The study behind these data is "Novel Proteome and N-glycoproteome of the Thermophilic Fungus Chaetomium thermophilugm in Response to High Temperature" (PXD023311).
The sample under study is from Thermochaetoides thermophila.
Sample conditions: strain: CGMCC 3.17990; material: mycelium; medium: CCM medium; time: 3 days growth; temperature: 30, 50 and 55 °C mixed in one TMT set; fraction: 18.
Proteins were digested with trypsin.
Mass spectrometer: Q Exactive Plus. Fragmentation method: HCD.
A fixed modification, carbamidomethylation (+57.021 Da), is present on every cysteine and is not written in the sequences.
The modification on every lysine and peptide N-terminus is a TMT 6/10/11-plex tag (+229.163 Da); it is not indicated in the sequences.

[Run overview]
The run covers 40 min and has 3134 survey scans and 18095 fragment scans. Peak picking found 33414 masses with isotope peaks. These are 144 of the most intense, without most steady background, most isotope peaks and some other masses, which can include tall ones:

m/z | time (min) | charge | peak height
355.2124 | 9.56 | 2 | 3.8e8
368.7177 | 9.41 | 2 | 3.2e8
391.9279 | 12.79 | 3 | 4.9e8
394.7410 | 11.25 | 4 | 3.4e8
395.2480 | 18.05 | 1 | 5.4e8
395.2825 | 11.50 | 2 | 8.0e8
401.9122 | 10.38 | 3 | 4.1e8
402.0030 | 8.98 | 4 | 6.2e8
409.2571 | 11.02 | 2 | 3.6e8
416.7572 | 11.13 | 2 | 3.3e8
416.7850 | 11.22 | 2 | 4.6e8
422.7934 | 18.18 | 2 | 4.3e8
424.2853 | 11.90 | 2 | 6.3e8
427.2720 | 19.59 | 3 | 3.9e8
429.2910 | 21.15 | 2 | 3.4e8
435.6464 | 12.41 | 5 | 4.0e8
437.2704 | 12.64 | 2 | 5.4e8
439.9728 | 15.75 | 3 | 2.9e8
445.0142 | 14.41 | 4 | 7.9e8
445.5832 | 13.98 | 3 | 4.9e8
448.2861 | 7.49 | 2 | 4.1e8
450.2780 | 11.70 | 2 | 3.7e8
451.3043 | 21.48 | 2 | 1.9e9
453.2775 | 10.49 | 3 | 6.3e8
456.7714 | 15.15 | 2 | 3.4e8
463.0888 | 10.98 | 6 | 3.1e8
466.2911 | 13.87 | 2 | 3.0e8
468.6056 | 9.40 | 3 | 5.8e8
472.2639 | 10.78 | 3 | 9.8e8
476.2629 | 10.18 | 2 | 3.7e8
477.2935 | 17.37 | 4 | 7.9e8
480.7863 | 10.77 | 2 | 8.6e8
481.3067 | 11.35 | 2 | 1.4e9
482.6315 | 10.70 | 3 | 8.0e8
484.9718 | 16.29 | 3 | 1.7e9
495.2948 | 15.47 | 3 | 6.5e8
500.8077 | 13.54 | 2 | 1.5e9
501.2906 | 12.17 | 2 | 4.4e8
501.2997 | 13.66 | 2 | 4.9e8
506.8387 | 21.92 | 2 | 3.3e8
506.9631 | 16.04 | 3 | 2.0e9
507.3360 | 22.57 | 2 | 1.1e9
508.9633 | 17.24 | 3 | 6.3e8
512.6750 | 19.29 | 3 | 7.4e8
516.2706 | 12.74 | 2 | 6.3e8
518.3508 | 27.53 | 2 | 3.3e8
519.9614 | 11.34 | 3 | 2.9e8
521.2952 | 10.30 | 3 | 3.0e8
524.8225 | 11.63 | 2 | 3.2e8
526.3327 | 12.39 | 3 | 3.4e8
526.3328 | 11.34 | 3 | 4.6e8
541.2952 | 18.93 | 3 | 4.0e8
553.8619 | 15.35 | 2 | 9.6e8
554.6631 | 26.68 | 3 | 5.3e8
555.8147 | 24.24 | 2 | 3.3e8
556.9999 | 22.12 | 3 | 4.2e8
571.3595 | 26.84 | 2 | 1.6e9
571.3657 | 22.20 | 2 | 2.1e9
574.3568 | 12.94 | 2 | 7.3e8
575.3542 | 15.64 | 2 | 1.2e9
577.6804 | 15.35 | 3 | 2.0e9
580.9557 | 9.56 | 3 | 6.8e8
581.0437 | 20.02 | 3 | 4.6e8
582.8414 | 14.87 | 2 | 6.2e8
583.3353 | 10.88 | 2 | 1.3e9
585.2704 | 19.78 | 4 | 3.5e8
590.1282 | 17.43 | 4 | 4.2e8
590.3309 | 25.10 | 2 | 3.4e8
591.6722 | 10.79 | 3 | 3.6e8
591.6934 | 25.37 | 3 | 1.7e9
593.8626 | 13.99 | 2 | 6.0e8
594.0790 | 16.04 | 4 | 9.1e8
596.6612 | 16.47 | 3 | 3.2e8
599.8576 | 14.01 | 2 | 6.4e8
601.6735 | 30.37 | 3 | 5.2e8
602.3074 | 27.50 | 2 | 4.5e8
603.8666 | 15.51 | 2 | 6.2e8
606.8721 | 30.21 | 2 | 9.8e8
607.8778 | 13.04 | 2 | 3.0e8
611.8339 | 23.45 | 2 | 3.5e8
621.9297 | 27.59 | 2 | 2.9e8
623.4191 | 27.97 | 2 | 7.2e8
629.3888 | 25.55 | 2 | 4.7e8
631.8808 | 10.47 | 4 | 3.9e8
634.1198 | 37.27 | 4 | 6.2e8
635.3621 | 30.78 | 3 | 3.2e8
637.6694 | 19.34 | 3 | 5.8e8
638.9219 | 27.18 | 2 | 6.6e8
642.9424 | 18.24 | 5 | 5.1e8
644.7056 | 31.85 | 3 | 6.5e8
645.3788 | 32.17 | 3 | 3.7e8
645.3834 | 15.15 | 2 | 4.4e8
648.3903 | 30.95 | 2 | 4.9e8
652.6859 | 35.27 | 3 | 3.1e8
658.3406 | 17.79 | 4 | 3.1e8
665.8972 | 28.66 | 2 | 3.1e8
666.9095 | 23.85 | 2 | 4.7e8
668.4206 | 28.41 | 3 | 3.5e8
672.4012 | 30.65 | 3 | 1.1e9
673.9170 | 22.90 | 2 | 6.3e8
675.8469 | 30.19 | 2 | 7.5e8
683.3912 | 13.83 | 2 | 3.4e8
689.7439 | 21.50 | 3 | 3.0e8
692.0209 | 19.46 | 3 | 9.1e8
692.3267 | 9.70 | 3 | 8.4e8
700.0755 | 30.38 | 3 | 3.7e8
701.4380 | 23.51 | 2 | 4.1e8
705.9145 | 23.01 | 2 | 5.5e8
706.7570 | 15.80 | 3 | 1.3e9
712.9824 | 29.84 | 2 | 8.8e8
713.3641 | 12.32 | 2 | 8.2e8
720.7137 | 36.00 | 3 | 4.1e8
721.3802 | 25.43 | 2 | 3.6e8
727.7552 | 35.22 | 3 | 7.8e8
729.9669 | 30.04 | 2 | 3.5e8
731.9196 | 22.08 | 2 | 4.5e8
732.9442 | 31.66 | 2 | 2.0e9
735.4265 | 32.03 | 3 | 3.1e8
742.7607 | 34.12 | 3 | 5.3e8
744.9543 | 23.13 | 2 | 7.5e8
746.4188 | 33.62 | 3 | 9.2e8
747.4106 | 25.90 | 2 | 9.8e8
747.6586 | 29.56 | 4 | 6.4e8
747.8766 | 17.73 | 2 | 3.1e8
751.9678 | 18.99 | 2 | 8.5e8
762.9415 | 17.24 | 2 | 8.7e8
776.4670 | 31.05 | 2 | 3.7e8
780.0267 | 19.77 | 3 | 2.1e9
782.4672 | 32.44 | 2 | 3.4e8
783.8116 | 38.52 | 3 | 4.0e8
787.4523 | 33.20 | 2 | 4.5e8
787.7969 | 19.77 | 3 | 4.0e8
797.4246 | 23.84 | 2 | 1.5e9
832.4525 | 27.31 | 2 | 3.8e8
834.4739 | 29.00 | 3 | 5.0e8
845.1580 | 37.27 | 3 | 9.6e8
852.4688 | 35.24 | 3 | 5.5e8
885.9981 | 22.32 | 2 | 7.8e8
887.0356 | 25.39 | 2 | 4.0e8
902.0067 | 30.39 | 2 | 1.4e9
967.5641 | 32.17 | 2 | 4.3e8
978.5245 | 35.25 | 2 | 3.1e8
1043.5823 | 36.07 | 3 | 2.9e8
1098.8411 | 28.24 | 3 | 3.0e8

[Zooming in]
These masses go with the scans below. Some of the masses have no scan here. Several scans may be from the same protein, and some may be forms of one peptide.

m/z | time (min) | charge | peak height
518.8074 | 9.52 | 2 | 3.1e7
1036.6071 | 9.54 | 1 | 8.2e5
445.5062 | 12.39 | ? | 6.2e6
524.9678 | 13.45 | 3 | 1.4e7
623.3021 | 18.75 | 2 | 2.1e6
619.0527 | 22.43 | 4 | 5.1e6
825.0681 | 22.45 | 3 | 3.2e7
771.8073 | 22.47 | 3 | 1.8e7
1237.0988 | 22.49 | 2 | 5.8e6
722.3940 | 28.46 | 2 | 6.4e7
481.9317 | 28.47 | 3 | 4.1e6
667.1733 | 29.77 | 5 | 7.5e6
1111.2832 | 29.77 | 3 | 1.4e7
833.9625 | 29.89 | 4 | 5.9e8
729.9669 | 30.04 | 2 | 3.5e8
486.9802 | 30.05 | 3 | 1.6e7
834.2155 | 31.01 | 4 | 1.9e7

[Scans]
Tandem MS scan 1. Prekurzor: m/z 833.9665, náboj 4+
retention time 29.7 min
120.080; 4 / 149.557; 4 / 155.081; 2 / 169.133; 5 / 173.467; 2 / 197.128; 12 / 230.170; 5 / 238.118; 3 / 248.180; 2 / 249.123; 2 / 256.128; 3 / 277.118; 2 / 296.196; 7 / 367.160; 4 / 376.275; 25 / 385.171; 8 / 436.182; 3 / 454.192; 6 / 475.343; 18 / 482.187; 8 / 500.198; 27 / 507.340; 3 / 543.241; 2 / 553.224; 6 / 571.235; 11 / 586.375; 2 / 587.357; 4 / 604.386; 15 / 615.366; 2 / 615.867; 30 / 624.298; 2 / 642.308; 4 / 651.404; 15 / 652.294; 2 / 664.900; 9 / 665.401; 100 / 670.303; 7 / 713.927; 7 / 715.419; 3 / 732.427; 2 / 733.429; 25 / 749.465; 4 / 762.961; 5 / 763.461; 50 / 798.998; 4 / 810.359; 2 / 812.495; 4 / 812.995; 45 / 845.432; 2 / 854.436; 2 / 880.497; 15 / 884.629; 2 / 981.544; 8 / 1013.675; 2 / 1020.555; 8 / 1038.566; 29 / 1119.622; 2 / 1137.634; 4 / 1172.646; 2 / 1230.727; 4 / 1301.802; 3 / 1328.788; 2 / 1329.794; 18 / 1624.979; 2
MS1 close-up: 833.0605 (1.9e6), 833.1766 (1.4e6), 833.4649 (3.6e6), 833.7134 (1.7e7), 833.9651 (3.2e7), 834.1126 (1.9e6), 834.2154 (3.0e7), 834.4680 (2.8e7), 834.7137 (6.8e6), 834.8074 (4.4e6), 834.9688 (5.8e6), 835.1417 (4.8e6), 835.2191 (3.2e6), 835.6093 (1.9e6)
Call: KLAIECGVPVVPGTEDAVGTFEEVK with an M+1 precursor
Conf.: confident
Other contenders: -
Protein: Pyruvate carboxylase (CTHT_0073000, G0SHQ5, Chaetomium thermophilum)
Labelled peaks:
665.401: b8++
763.461: b10++
812.995: b11++
615.867: b7++
1038.566: y7
500.198: internal PGTED
376.275: y1
733.429: y4
1329.794: b8
475.343: y2
604.386: y3
880.497: y5
197.128: internal VP
571.235: internal PGTEDA
981.544: y6
1020.555: y7-H2O
385.171: internal PGTE
713.927: b9++
296.196: internal VPV
230.170: whole tag
169.133: internal VP-CO
1137.634: y8
120.080: immonium F
587.357: b6++
1230.727: b7
715.419: y4-H2O
256.128: internal PGT
1301.802: a8
507.340: b5++
238.118: internal PGT-H2O
1013.675: b5
249.123: internal TF
1624.979: b11
845.432: y14-H2O++
884.629: b4
277.118: internal FE
854.436: y14++
155.081: internal PG
1119.622: y8-H2O
586.375: y3-H2O

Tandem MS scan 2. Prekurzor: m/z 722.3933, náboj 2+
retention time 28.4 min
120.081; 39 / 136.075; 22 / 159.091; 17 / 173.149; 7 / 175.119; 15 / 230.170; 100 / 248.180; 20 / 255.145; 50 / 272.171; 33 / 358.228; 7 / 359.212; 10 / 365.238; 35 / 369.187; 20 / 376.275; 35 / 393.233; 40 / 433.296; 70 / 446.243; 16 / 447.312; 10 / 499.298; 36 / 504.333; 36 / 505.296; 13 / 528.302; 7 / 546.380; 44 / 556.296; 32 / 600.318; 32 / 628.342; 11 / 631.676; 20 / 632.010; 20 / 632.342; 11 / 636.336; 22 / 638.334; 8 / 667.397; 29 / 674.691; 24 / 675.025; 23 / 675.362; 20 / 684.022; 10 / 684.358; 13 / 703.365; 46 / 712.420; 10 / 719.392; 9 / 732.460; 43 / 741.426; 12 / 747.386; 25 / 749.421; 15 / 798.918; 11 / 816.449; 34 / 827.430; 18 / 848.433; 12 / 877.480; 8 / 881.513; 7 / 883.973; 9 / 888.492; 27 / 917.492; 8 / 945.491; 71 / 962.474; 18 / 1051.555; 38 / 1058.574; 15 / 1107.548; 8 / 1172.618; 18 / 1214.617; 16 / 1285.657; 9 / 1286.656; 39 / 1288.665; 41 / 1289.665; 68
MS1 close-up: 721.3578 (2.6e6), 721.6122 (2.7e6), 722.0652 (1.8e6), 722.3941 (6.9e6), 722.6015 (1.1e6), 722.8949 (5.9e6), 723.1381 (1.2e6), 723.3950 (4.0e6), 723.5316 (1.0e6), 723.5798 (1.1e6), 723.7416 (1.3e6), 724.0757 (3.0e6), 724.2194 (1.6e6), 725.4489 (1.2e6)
Call: YYFIEINPR
Conf.: confident
Other contenders: -
Protein: Pyruvate carboxylase (CTHT_0073000, G0SHQ5, Chaetomium thermophilum)
Labelled peaks:
230.170: whole tag
945.491: b5
255.145: y2-NH3
703.365: b3
393.233: b1
120.081: immonium F
1051.555: y8
499.298: y4
365.238: a1
816.449: b4
272.171: y2
556.296: b2
888.492: y7
136.075: immonium Y
369.187: y3-NH3
675.362: a3
1172.618: b7
175.119: y1
1058.574: b6
741.426: y6
628.342: y5
917.492: a5
528.302: a2

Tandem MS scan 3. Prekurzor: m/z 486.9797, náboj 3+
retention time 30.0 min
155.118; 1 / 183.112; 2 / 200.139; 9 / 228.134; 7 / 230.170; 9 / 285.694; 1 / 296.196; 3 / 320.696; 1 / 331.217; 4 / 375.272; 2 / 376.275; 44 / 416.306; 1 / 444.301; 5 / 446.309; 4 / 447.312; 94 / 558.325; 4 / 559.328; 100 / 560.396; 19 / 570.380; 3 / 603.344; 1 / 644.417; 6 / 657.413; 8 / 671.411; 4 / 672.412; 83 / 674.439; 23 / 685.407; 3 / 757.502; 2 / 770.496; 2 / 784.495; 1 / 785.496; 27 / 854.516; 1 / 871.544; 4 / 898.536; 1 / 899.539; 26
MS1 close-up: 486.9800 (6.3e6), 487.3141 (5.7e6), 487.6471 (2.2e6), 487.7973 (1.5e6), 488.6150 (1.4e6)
Call: TIDILNIAK
Conf.: confident
Other contenders: -
Protein: Pyruvate carboxylase (CTHT_0073000, G0SHQ5, Chaetomium thermophilum)
Labelled peaks:
559.328: b3
447.312: y2
672.412: b4
376.275: y1
785.496: b5
899.539: b6
674.439: y4
560.396: y3
230.170: whole tag
200.139: internal LN-CO
657.413: y4-NH3
228.134: internal LN
644.417: a4
444.301: b2
871.544: a6
331.217: b1
757.502: a5
770.496: y5-NH3
416.306: a2

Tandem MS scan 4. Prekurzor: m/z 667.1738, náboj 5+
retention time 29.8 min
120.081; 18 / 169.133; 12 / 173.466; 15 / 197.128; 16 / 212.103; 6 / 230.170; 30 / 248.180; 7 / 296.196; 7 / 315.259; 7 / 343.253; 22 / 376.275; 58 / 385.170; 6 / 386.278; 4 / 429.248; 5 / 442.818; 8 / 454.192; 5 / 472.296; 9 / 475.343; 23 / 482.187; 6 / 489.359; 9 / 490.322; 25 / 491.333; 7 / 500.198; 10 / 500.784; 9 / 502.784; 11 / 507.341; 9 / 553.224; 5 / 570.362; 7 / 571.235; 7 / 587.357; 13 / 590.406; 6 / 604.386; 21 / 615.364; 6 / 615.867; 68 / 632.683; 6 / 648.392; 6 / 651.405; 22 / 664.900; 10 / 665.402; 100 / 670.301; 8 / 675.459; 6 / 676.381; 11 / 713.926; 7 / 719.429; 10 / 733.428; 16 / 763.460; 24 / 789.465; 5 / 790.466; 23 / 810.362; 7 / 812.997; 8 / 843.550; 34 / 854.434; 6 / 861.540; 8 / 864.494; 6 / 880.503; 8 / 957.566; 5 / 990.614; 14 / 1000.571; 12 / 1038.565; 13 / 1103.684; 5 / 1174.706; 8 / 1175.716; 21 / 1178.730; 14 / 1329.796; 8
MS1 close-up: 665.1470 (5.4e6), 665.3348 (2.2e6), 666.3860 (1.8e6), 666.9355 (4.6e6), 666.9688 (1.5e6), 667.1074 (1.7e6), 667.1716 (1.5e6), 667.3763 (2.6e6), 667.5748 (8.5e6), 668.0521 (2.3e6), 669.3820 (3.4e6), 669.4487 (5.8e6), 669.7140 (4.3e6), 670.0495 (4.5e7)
Call: KLAIECGVPVVPGTEDAVGTFEEVK
Conf.: confident
Other contenders: -
Protein: Pyruvate carboxylase (CTHT_0073000, G0SHQ5, Chaetomium thermophilum)
Labelled peaks:
665.402: b8++
615.867: b7++
376.275: y1
230.170: whole tag
763.460: b10++
475.343: y2
604.386: y3
120.081: immonium F
733.428: y4
197.128: internal VP
1038.565: y7
587.357: b6++
169.133: internal VP-CO
500.198: internal PGTED
507.341: b5++
1329.796: b8
812.997: b11++
880.503: y5
442.818: b4++
571.235: internal PGTEDA
296.196: internal VPV
713.926: b9++
854.434: y14++
385.170: internal PGTE
386.278: b3++

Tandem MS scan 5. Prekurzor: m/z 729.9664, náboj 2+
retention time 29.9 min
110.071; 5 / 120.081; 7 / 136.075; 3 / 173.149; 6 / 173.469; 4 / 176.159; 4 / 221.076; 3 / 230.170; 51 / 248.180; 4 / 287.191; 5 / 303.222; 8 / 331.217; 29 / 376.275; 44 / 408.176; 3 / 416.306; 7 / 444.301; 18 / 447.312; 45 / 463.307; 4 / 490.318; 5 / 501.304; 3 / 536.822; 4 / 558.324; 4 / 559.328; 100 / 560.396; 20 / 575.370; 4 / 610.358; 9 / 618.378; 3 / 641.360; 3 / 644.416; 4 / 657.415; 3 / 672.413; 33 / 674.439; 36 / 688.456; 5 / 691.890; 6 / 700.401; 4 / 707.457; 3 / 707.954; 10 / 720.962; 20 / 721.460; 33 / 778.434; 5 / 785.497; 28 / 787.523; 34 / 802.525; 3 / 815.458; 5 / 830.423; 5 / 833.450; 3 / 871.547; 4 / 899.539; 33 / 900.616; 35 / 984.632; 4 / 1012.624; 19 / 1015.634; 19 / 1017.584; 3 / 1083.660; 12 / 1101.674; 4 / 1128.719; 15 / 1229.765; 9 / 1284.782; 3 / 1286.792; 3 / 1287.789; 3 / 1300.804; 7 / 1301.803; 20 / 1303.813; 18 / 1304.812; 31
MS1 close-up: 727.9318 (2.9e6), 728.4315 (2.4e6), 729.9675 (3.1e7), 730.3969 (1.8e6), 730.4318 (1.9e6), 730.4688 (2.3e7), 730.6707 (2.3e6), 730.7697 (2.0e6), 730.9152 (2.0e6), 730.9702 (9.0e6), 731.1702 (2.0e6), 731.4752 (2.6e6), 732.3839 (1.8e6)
Same neutral mass as scan 3, at another charge and at about the same time. Recurring here: scan 3's b3, b4, b5, b6, y1, y2, y3 and y4.
Call: TIDILNIAK
Conf.: confident
Other contenders: -
Protein: Pyruvate carboxylase (CTHT_0073000, G0SHQ5, Chaetomium thermophilum)
Labelled peaks:
559.328: b3
230.170: whole tag
447.312: y2
376.275: y1
674.439: y4
900.616: y6
787.523: y5
721.460: precursor-NH3++
672.413: b4
899.539: b6
331.217: b1
785.497: b5
560.396: y3
720.962: precursor-H2O++
1012.624: b7
1015.634: y7
444.301: b2
1128.719: y8
1083.660: b8
303.222: a1
416.306: a2
644.416: a4
871.547: a6
984.632: a7
657.415: y4-NH3

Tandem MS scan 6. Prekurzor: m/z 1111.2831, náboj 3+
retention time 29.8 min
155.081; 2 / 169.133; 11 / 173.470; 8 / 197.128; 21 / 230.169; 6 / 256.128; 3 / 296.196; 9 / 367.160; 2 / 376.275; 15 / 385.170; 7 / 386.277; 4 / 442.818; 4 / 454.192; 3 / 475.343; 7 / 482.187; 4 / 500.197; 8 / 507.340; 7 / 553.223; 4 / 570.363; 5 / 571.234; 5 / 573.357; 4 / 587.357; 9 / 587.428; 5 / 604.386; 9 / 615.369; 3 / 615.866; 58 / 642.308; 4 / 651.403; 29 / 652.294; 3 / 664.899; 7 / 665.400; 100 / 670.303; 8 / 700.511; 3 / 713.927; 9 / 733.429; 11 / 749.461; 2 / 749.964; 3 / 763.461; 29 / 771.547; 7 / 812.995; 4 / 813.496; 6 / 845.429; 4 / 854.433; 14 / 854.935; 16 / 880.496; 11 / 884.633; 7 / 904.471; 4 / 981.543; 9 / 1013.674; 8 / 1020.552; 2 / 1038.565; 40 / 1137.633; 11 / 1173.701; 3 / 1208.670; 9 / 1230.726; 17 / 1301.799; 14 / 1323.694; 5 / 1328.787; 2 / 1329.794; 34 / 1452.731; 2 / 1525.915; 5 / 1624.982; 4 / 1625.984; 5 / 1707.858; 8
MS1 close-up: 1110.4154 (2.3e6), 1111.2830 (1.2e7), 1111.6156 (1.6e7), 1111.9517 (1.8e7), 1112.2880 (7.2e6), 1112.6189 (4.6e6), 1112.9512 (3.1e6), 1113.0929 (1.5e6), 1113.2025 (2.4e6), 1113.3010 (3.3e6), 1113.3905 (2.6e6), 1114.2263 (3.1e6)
The same neutral mass as scan 4, at another charge and at about the same time. The peaks in common include that scan's b11++, y1, y2, y3, y4, y5, y7 and y14++.
Call: KLAIECGVPVVPGTEDAVGTFEEVK
Conf.: confident
Other contenders: -
Protein: Pyruvate carboxylase (CTHT_0073000, G0SHQ5, Chaetomium thermophilum)
Labelled peaks:
665.400: b8++
615.866: b7++
1038.565: y7
1329.794: b8
763.461: b10++
197.128: internal VP
1230.726: b7
854.935: y14++ M+1
376.275: y1
1301.799: a8
854.433: y14++
169.133: internal VP-CO
880.496: y5
1137.633: y8
733.429: y4
587.357: b6++
1208.670: y9
713.927: b9++
296.196: internal VPV
604.386: y3
981.543: y6
1013.674: b5
1707.858: y14
500.197: internal PGTED
475.343: y2
884.633: b4
771.547: b3
507.340: b5++
385.170: internal PGTE
813.496: b11++ M+1
230.169: whole tag
1525.915: b10
587.428: b1
1625.984: b11 M+1
571.234: internal PGTEDA
1323.694: y10
812.995: b11++
845.429: y14-H2O++
442.818: b4++
386.277: b3++
1624.982: b11
700.511: b2
1173.701: b6
256.128: internal PGT
1020.552: y7-H2O
155.081: internal PG
1452.731: y11

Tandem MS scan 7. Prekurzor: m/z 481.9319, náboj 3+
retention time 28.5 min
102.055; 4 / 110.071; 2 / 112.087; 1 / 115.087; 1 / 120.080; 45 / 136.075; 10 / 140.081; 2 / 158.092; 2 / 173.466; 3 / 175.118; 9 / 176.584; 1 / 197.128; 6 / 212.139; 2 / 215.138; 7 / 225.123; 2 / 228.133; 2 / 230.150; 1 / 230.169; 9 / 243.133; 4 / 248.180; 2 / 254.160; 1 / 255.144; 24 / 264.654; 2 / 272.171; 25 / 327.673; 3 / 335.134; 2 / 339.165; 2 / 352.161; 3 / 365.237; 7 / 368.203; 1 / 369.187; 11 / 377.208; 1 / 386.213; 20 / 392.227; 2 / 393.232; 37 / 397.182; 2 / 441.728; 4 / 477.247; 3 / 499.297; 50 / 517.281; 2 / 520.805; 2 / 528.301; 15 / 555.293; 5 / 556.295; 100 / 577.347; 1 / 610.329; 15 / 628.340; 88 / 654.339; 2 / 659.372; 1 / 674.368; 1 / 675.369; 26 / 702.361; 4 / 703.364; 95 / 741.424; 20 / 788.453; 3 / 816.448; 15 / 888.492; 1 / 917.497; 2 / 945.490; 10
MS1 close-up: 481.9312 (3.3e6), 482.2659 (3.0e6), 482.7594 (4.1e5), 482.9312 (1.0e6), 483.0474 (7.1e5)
The same neutral mass as scan 2, in a different charge state and at about the same time. Shared peaks include that scan's b4, b5, y1, y2, y4, y5, y6 and y7.
Call: YYFIEINPR
Conf.: confident
Other contenders: -
Protein: Pyruvate carboxylase (CTHT_0073000, G0SHQ5, Chaetomium thermophilum)
Labelled peaks:
556.295: b2
703.364: b3
628.340: y5
499.297: y4
120.080: immonium F
393.232: b1
675.369: a3
272.171: y2
255.144: y2-NH3
386.213: y3
741.424: y6
610.329: y5-H2O
816.448: b4
528.301: a2
369.187: y3-NH3
945.490: b5
136.075: immonium Y
175.118: y1
230.169: whole tag
365.237: a1
215.138: internal IE-CO
243.133: internal IE
102.055: immonium E
788.453: a4
517.281: y8-H2O++
917.497: a5
225.123: internal IE-H2O
158.092: y1-NH3
228.133: internal IN
368.203: y3-H2O
112.087: immonium R-NH3
888.492: y7
254.160: y2-H2O

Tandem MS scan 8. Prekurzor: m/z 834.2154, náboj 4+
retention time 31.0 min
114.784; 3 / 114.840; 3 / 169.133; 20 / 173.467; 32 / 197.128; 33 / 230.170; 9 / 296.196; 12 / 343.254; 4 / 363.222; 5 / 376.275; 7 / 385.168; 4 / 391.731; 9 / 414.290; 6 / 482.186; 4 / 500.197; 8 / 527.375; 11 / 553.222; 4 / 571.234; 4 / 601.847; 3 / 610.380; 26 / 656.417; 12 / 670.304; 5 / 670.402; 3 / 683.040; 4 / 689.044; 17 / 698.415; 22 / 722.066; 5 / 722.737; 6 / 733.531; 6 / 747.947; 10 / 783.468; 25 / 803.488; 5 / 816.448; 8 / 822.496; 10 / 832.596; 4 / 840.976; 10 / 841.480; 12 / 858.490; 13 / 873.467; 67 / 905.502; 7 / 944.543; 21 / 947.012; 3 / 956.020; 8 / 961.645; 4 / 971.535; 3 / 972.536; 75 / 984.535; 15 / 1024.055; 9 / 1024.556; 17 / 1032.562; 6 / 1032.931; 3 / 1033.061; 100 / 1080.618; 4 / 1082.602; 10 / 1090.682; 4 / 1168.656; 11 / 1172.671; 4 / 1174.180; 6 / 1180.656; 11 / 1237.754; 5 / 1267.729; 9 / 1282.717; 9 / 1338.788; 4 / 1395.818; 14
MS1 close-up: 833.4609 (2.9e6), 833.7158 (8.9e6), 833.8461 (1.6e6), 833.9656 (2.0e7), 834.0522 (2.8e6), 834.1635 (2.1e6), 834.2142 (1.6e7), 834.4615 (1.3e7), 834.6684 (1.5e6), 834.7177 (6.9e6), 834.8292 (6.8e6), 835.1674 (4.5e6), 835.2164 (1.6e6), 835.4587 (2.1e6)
Call: LAIECGVPVVPGTEDAVGTFEEVKK with an M+2 precursor
Conf.: confident
Other contenders: -
Protein: Pyruvate carboxylase (CTHT_0073000, G0SHQ5, Chaetomium thermophilum)
Labelled peaks:
1033.061: y15++
972.536: b7
873.467: b6
197.128: internal VP
610.380: y6-H2O++
783.468: y10++
698.415: y8++
944.543: a7
169.133: internal VP-CO
689.044: y15+++
1024.556: y15-NH3++
984.535: y14++
1395.818: y8
296.196: internal VPV
656.417: b4
841.480: y11++ M+1
527.375: b3
1180.656: y18++
1168.656: b9
840.976: y11++
747.947: y9++
1082.602: y16++
1267.729: b10
1024.055: y15-H2O++
230.170: whole tag
500.197: internal PGTED
816.448: b5
956.020: y13++
376.275: y1
905.502: y12++
733.531: y2
414.290: b2
1237.754: y6
722.066: y16+++
571.234: internal PGTEDA
385.168: internal PGTE
961.645: y4
1090.682: y5
832.596: y3
343.254: b1
1338.788: y7
947.012: y13-H2O++

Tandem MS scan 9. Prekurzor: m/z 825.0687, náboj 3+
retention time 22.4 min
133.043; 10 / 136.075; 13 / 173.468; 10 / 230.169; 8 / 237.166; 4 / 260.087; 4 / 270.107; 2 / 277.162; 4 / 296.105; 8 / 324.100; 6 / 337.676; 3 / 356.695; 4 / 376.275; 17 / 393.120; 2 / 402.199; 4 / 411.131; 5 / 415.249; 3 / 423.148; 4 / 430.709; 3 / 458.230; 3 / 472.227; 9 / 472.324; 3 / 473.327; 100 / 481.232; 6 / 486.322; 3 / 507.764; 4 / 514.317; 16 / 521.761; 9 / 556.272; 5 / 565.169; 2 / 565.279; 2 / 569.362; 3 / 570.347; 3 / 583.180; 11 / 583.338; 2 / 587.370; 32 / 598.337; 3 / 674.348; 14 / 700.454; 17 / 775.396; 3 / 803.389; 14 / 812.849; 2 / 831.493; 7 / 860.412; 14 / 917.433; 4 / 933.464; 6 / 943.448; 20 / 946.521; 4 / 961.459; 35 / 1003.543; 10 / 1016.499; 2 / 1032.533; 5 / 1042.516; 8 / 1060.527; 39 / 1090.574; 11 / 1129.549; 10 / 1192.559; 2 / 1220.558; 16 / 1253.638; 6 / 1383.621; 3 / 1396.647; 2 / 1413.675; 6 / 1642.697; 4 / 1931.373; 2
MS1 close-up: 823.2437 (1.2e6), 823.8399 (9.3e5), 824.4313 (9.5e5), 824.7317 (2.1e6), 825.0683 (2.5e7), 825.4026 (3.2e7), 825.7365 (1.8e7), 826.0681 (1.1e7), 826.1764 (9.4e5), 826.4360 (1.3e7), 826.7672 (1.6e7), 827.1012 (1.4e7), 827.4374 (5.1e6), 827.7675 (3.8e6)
Call: AGGVCEGTVCYSGDMLNPK
Conf.: confident
Other contenders: -
Protein: Pyruvate carboxylase (CTHT_0073000, G0SHQ5, Chaetomium thermophilum)
Labelled peaks:
473.327: y2
1060.527: b9
961.459: b8
587.370: y3
943.448: b8-H2O
376.275: y1
700.454: y4
514.317: b4
1220.558: b10
674.348: b5
803.389: b6
860.412: b7
136.075: immonium Y
1090.574: y8
1003.543: y7
133.043: immonium C(cam)
1042.516: b9-H2O
296.105: internal CY-CO
230.169: whole tag
831.493: y5
1253.638: y9
324.100: internal CY
1413.675: y10
933.464: a8
1032.533: a9
411.131: internal CYS
946.521: y6
423.148: internal YSGD
260.087: internal SGD
237.166: y2++
1642.697: b14
775.396: a6
570.347: y3-NH3
569.362: y3-H2O
1383.621: b11
486.322: a4
415.249: b3
393.120: internal CYS-H2O
1192.559: a10
1396.647: y10-NH3

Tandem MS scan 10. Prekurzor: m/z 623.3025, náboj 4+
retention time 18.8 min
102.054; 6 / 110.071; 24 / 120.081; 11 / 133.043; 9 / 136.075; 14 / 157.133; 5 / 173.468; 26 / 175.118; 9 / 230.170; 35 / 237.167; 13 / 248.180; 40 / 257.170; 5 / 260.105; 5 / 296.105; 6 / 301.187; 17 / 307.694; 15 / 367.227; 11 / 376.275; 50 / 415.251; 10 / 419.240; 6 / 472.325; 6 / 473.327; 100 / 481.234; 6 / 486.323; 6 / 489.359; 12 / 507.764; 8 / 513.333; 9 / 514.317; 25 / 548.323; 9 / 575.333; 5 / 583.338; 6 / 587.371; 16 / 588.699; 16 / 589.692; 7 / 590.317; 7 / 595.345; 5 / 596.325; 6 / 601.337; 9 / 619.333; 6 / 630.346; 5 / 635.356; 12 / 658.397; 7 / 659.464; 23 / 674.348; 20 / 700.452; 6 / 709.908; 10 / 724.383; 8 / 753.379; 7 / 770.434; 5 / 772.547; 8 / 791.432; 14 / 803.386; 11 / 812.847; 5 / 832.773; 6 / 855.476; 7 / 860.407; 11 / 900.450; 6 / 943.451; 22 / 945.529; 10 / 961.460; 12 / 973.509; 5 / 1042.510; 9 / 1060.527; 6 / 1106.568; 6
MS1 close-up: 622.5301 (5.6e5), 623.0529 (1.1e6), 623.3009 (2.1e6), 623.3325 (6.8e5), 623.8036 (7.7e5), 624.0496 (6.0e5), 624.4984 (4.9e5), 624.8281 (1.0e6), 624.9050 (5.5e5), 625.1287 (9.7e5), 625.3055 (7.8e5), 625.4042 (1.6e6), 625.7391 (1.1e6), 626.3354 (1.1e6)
Call: AGGVCEGTVCYSGDM[Oxidation]LNPK with an M+1 precursor
Conf.: confident
Other contenders: -
Protein: Pyruvate carboxylase (CTHT_0073000, G0SHQ5, Chaetomium thermophilum)
Labelled peaks:
473.327: y2
376.275: y1
230.170: whole tag
514.317: b4
943.451: b8-H2O
674.348: b5
587.371: y3
136.075: immonium Y
237.167: y2++
961.460: b8
803.386: b6
860.407: b7
415.251: b3
133.043: immonium C(cam)
1042.510: b9-H2O
700.452: y4
1060.527: b9
1106.568: y8
486.323: a4
102.054: immonium E
260.105: internal VC

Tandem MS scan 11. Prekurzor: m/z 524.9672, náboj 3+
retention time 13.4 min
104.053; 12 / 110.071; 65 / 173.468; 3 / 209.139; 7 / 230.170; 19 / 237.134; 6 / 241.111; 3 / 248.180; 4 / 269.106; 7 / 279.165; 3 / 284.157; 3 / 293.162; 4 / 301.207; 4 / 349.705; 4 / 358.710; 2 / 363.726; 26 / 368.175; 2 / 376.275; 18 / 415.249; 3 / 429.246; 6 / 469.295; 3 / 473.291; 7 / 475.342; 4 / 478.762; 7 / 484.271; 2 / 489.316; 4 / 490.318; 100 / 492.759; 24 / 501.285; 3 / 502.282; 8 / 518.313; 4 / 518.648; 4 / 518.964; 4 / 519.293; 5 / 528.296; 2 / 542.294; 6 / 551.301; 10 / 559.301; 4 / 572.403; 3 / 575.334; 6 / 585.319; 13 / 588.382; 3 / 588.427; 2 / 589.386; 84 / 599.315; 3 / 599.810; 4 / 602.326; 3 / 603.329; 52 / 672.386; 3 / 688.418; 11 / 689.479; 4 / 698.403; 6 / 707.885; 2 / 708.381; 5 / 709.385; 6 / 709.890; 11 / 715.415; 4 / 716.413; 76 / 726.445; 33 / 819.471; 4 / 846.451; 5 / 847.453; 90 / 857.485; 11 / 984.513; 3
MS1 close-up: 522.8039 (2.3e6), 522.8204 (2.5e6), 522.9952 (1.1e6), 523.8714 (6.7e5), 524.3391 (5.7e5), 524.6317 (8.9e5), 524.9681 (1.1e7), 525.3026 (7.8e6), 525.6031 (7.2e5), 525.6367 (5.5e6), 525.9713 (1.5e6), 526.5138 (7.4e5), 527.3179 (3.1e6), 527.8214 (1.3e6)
Call: ANSTIMHVNK
Conf.: confident
Other contenders: -
Protein: Pyruvate carboxylase (CTHT_0073000, G0SHQ5, Chaetomium thermophilum)
Labelled peaks:
490.318: y2
847.453: b6
589.386: y3
716.413: b5
110.071: immonium H
603.329: b4
726.445: y4
363.726: y4++
492.759: b7++
230.170: whole tag
376.275: y1
585.319: b4-H2O
104.053: immonium M
688.418: a5
857.485: y5
502.282: b3
269.106: internal MH
209.139: internal HV-CO
473.291: y2-NH3
698.403: b5-H2O
542.294: b8++
429.246: y5++
575.334: a4
237.134: internal HV
519.293: precursor-NH3+++
301.207: b1
518.964: precursor-H2O+++
241.111: internal MH-CO
415.249: b2
599.315: b9++
984.513: b7
368.175: internal MHV
484.271: b3-H2O

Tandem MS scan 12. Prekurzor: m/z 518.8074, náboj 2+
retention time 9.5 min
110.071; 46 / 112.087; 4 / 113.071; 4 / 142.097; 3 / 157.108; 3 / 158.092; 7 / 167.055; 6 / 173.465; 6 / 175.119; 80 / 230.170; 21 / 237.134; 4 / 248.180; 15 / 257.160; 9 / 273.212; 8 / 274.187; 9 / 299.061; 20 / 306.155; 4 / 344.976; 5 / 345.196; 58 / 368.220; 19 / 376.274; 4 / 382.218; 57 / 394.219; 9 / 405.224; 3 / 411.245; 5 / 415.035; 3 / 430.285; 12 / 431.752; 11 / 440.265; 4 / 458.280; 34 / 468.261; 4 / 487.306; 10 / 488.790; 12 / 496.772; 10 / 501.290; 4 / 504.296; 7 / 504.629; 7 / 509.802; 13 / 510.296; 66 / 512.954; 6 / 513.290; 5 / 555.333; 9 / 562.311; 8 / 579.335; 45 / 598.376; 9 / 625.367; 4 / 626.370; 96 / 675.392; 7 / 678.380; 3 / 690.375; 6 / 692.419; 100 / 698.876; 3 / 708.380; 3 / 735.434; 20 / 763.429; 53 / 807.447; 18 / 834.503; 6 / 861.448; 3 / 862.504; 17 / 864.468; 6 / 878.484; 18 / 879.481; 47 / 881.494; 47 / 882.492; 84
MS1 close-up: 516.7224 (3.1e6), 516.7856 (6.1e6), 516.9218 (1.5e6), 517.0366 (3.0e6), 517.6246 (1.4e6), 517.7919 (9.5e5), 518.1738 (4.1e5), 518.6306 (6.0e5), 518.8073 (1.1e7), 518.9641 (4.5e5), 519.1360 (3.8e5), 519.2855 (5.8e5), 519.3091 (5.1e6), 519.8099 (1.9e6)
Call: DLPAHVR
Conf.: confident
Other contenders: -
Protein: Pyruvate carboxylase (CTHT_0073000, G0SHQ5, Chaetomium thermophilum)
Labelled peaks:
692.419: y6
626.370: b4
175.119: y1
510.296: precursor-NH3++
345.196: b1
382.218: b5++
763.429: b5
110.071: immonium H
579.335: y5
458.280: b2
230.170: whole tag
735.434: a5
862.504: b6
509.802: precursor-H2O++
430.285: a2
431.752: b6++
598.376: a4
257.160: y2-NH3
394.219: y3-NH3
274.187: y2
555.333: b3
562.311: y5-NH3
675.392: y6-NH3
158.092: y1-NH3
834.503: a6
411.245: y3
306.155: internal PAH
237.134: internal HV
112.087: immonium R-NH3
405.224: internal PAHV
157.108: y1-H2O

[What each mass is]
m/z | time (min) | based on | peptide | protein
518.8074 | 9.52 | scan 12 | DLPAHVR | Pyruvate carboxylase (G0SHQ5)
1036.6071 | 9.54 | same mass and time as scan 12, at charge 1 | DLPAHVR | Pyruvate carboxylase (G0SHQ5)
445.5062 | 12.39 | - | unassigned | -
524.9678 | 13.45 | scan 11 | ANSTIMHVNK | Pyruvate carboxylase (G0SHQ5)
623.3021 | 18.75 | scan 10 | AGGVCEGTVCYSGDM[Oxidation]LNPK with an M+1 precursor | Pyruvate carboxylase (G0SHQ5)
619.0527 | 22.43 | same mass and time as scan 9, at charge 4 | AGGVCEGTVCYSGDMLNPK | Pyruvate carboxylase (G0SHQ5)
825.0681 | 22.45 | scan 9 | AGGVCEGTVCYSGDMLNPK | Pyruvate carboxylase (G0SHQ5)
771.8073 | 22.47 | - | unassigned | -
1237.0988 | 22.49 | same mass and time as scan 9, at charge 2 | AGGVCEGTVCYSGDMLNPK | Pyruvate carboxylase (G0SHQ5)
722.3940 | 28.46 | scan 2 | YYFIEINPR | Pyruvate carboxylase (G0SHQ5)
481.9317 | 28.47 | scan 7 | YYFIEINPR | Pyruvate carboxylase (G0SHQ5)
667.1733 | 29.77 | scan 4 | KLAIECGVPVVPGTEDAVGTFEEVK | Pyruvate carboxylase (G0SHQ5)
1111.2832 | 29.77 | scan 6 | KLAIECGVPVVPGTEDAVGTFEEVK | Pyruvate carboxylase (G0SHQ5)
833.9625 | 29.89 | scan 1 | KLAIECGVPVVPGTEDAVGTFEEVK with an M+1 precursor | Pyruvate carboxylase (G0SHQ5)
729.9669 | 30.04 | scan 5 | TIDILNIAK | Pyruvate carboxylase (G0SHQ5)
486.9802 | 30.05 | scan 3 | TIDILNIAK | Pyruvate carboxylase (G0SHQ5)
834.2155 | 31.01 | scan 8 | LAIECGVPVVPGTEDAVGTFEEVKK with an M+2 precursor | Pyruvate carboxylase (G0SHQ5)

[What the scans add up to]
- Scans 1, 2, 3, 4, 5, 6, 7, 8, 9, 10, 11 and 12: 7 peptides of Pyruvate carboxylase (CTHT_0073000, G0SHQ5, Chaetomium thermophilum). These scans cover residues 31-40, 160-185, 285-291, 323-331, 596-604 and 708-726 of its 1192 residues.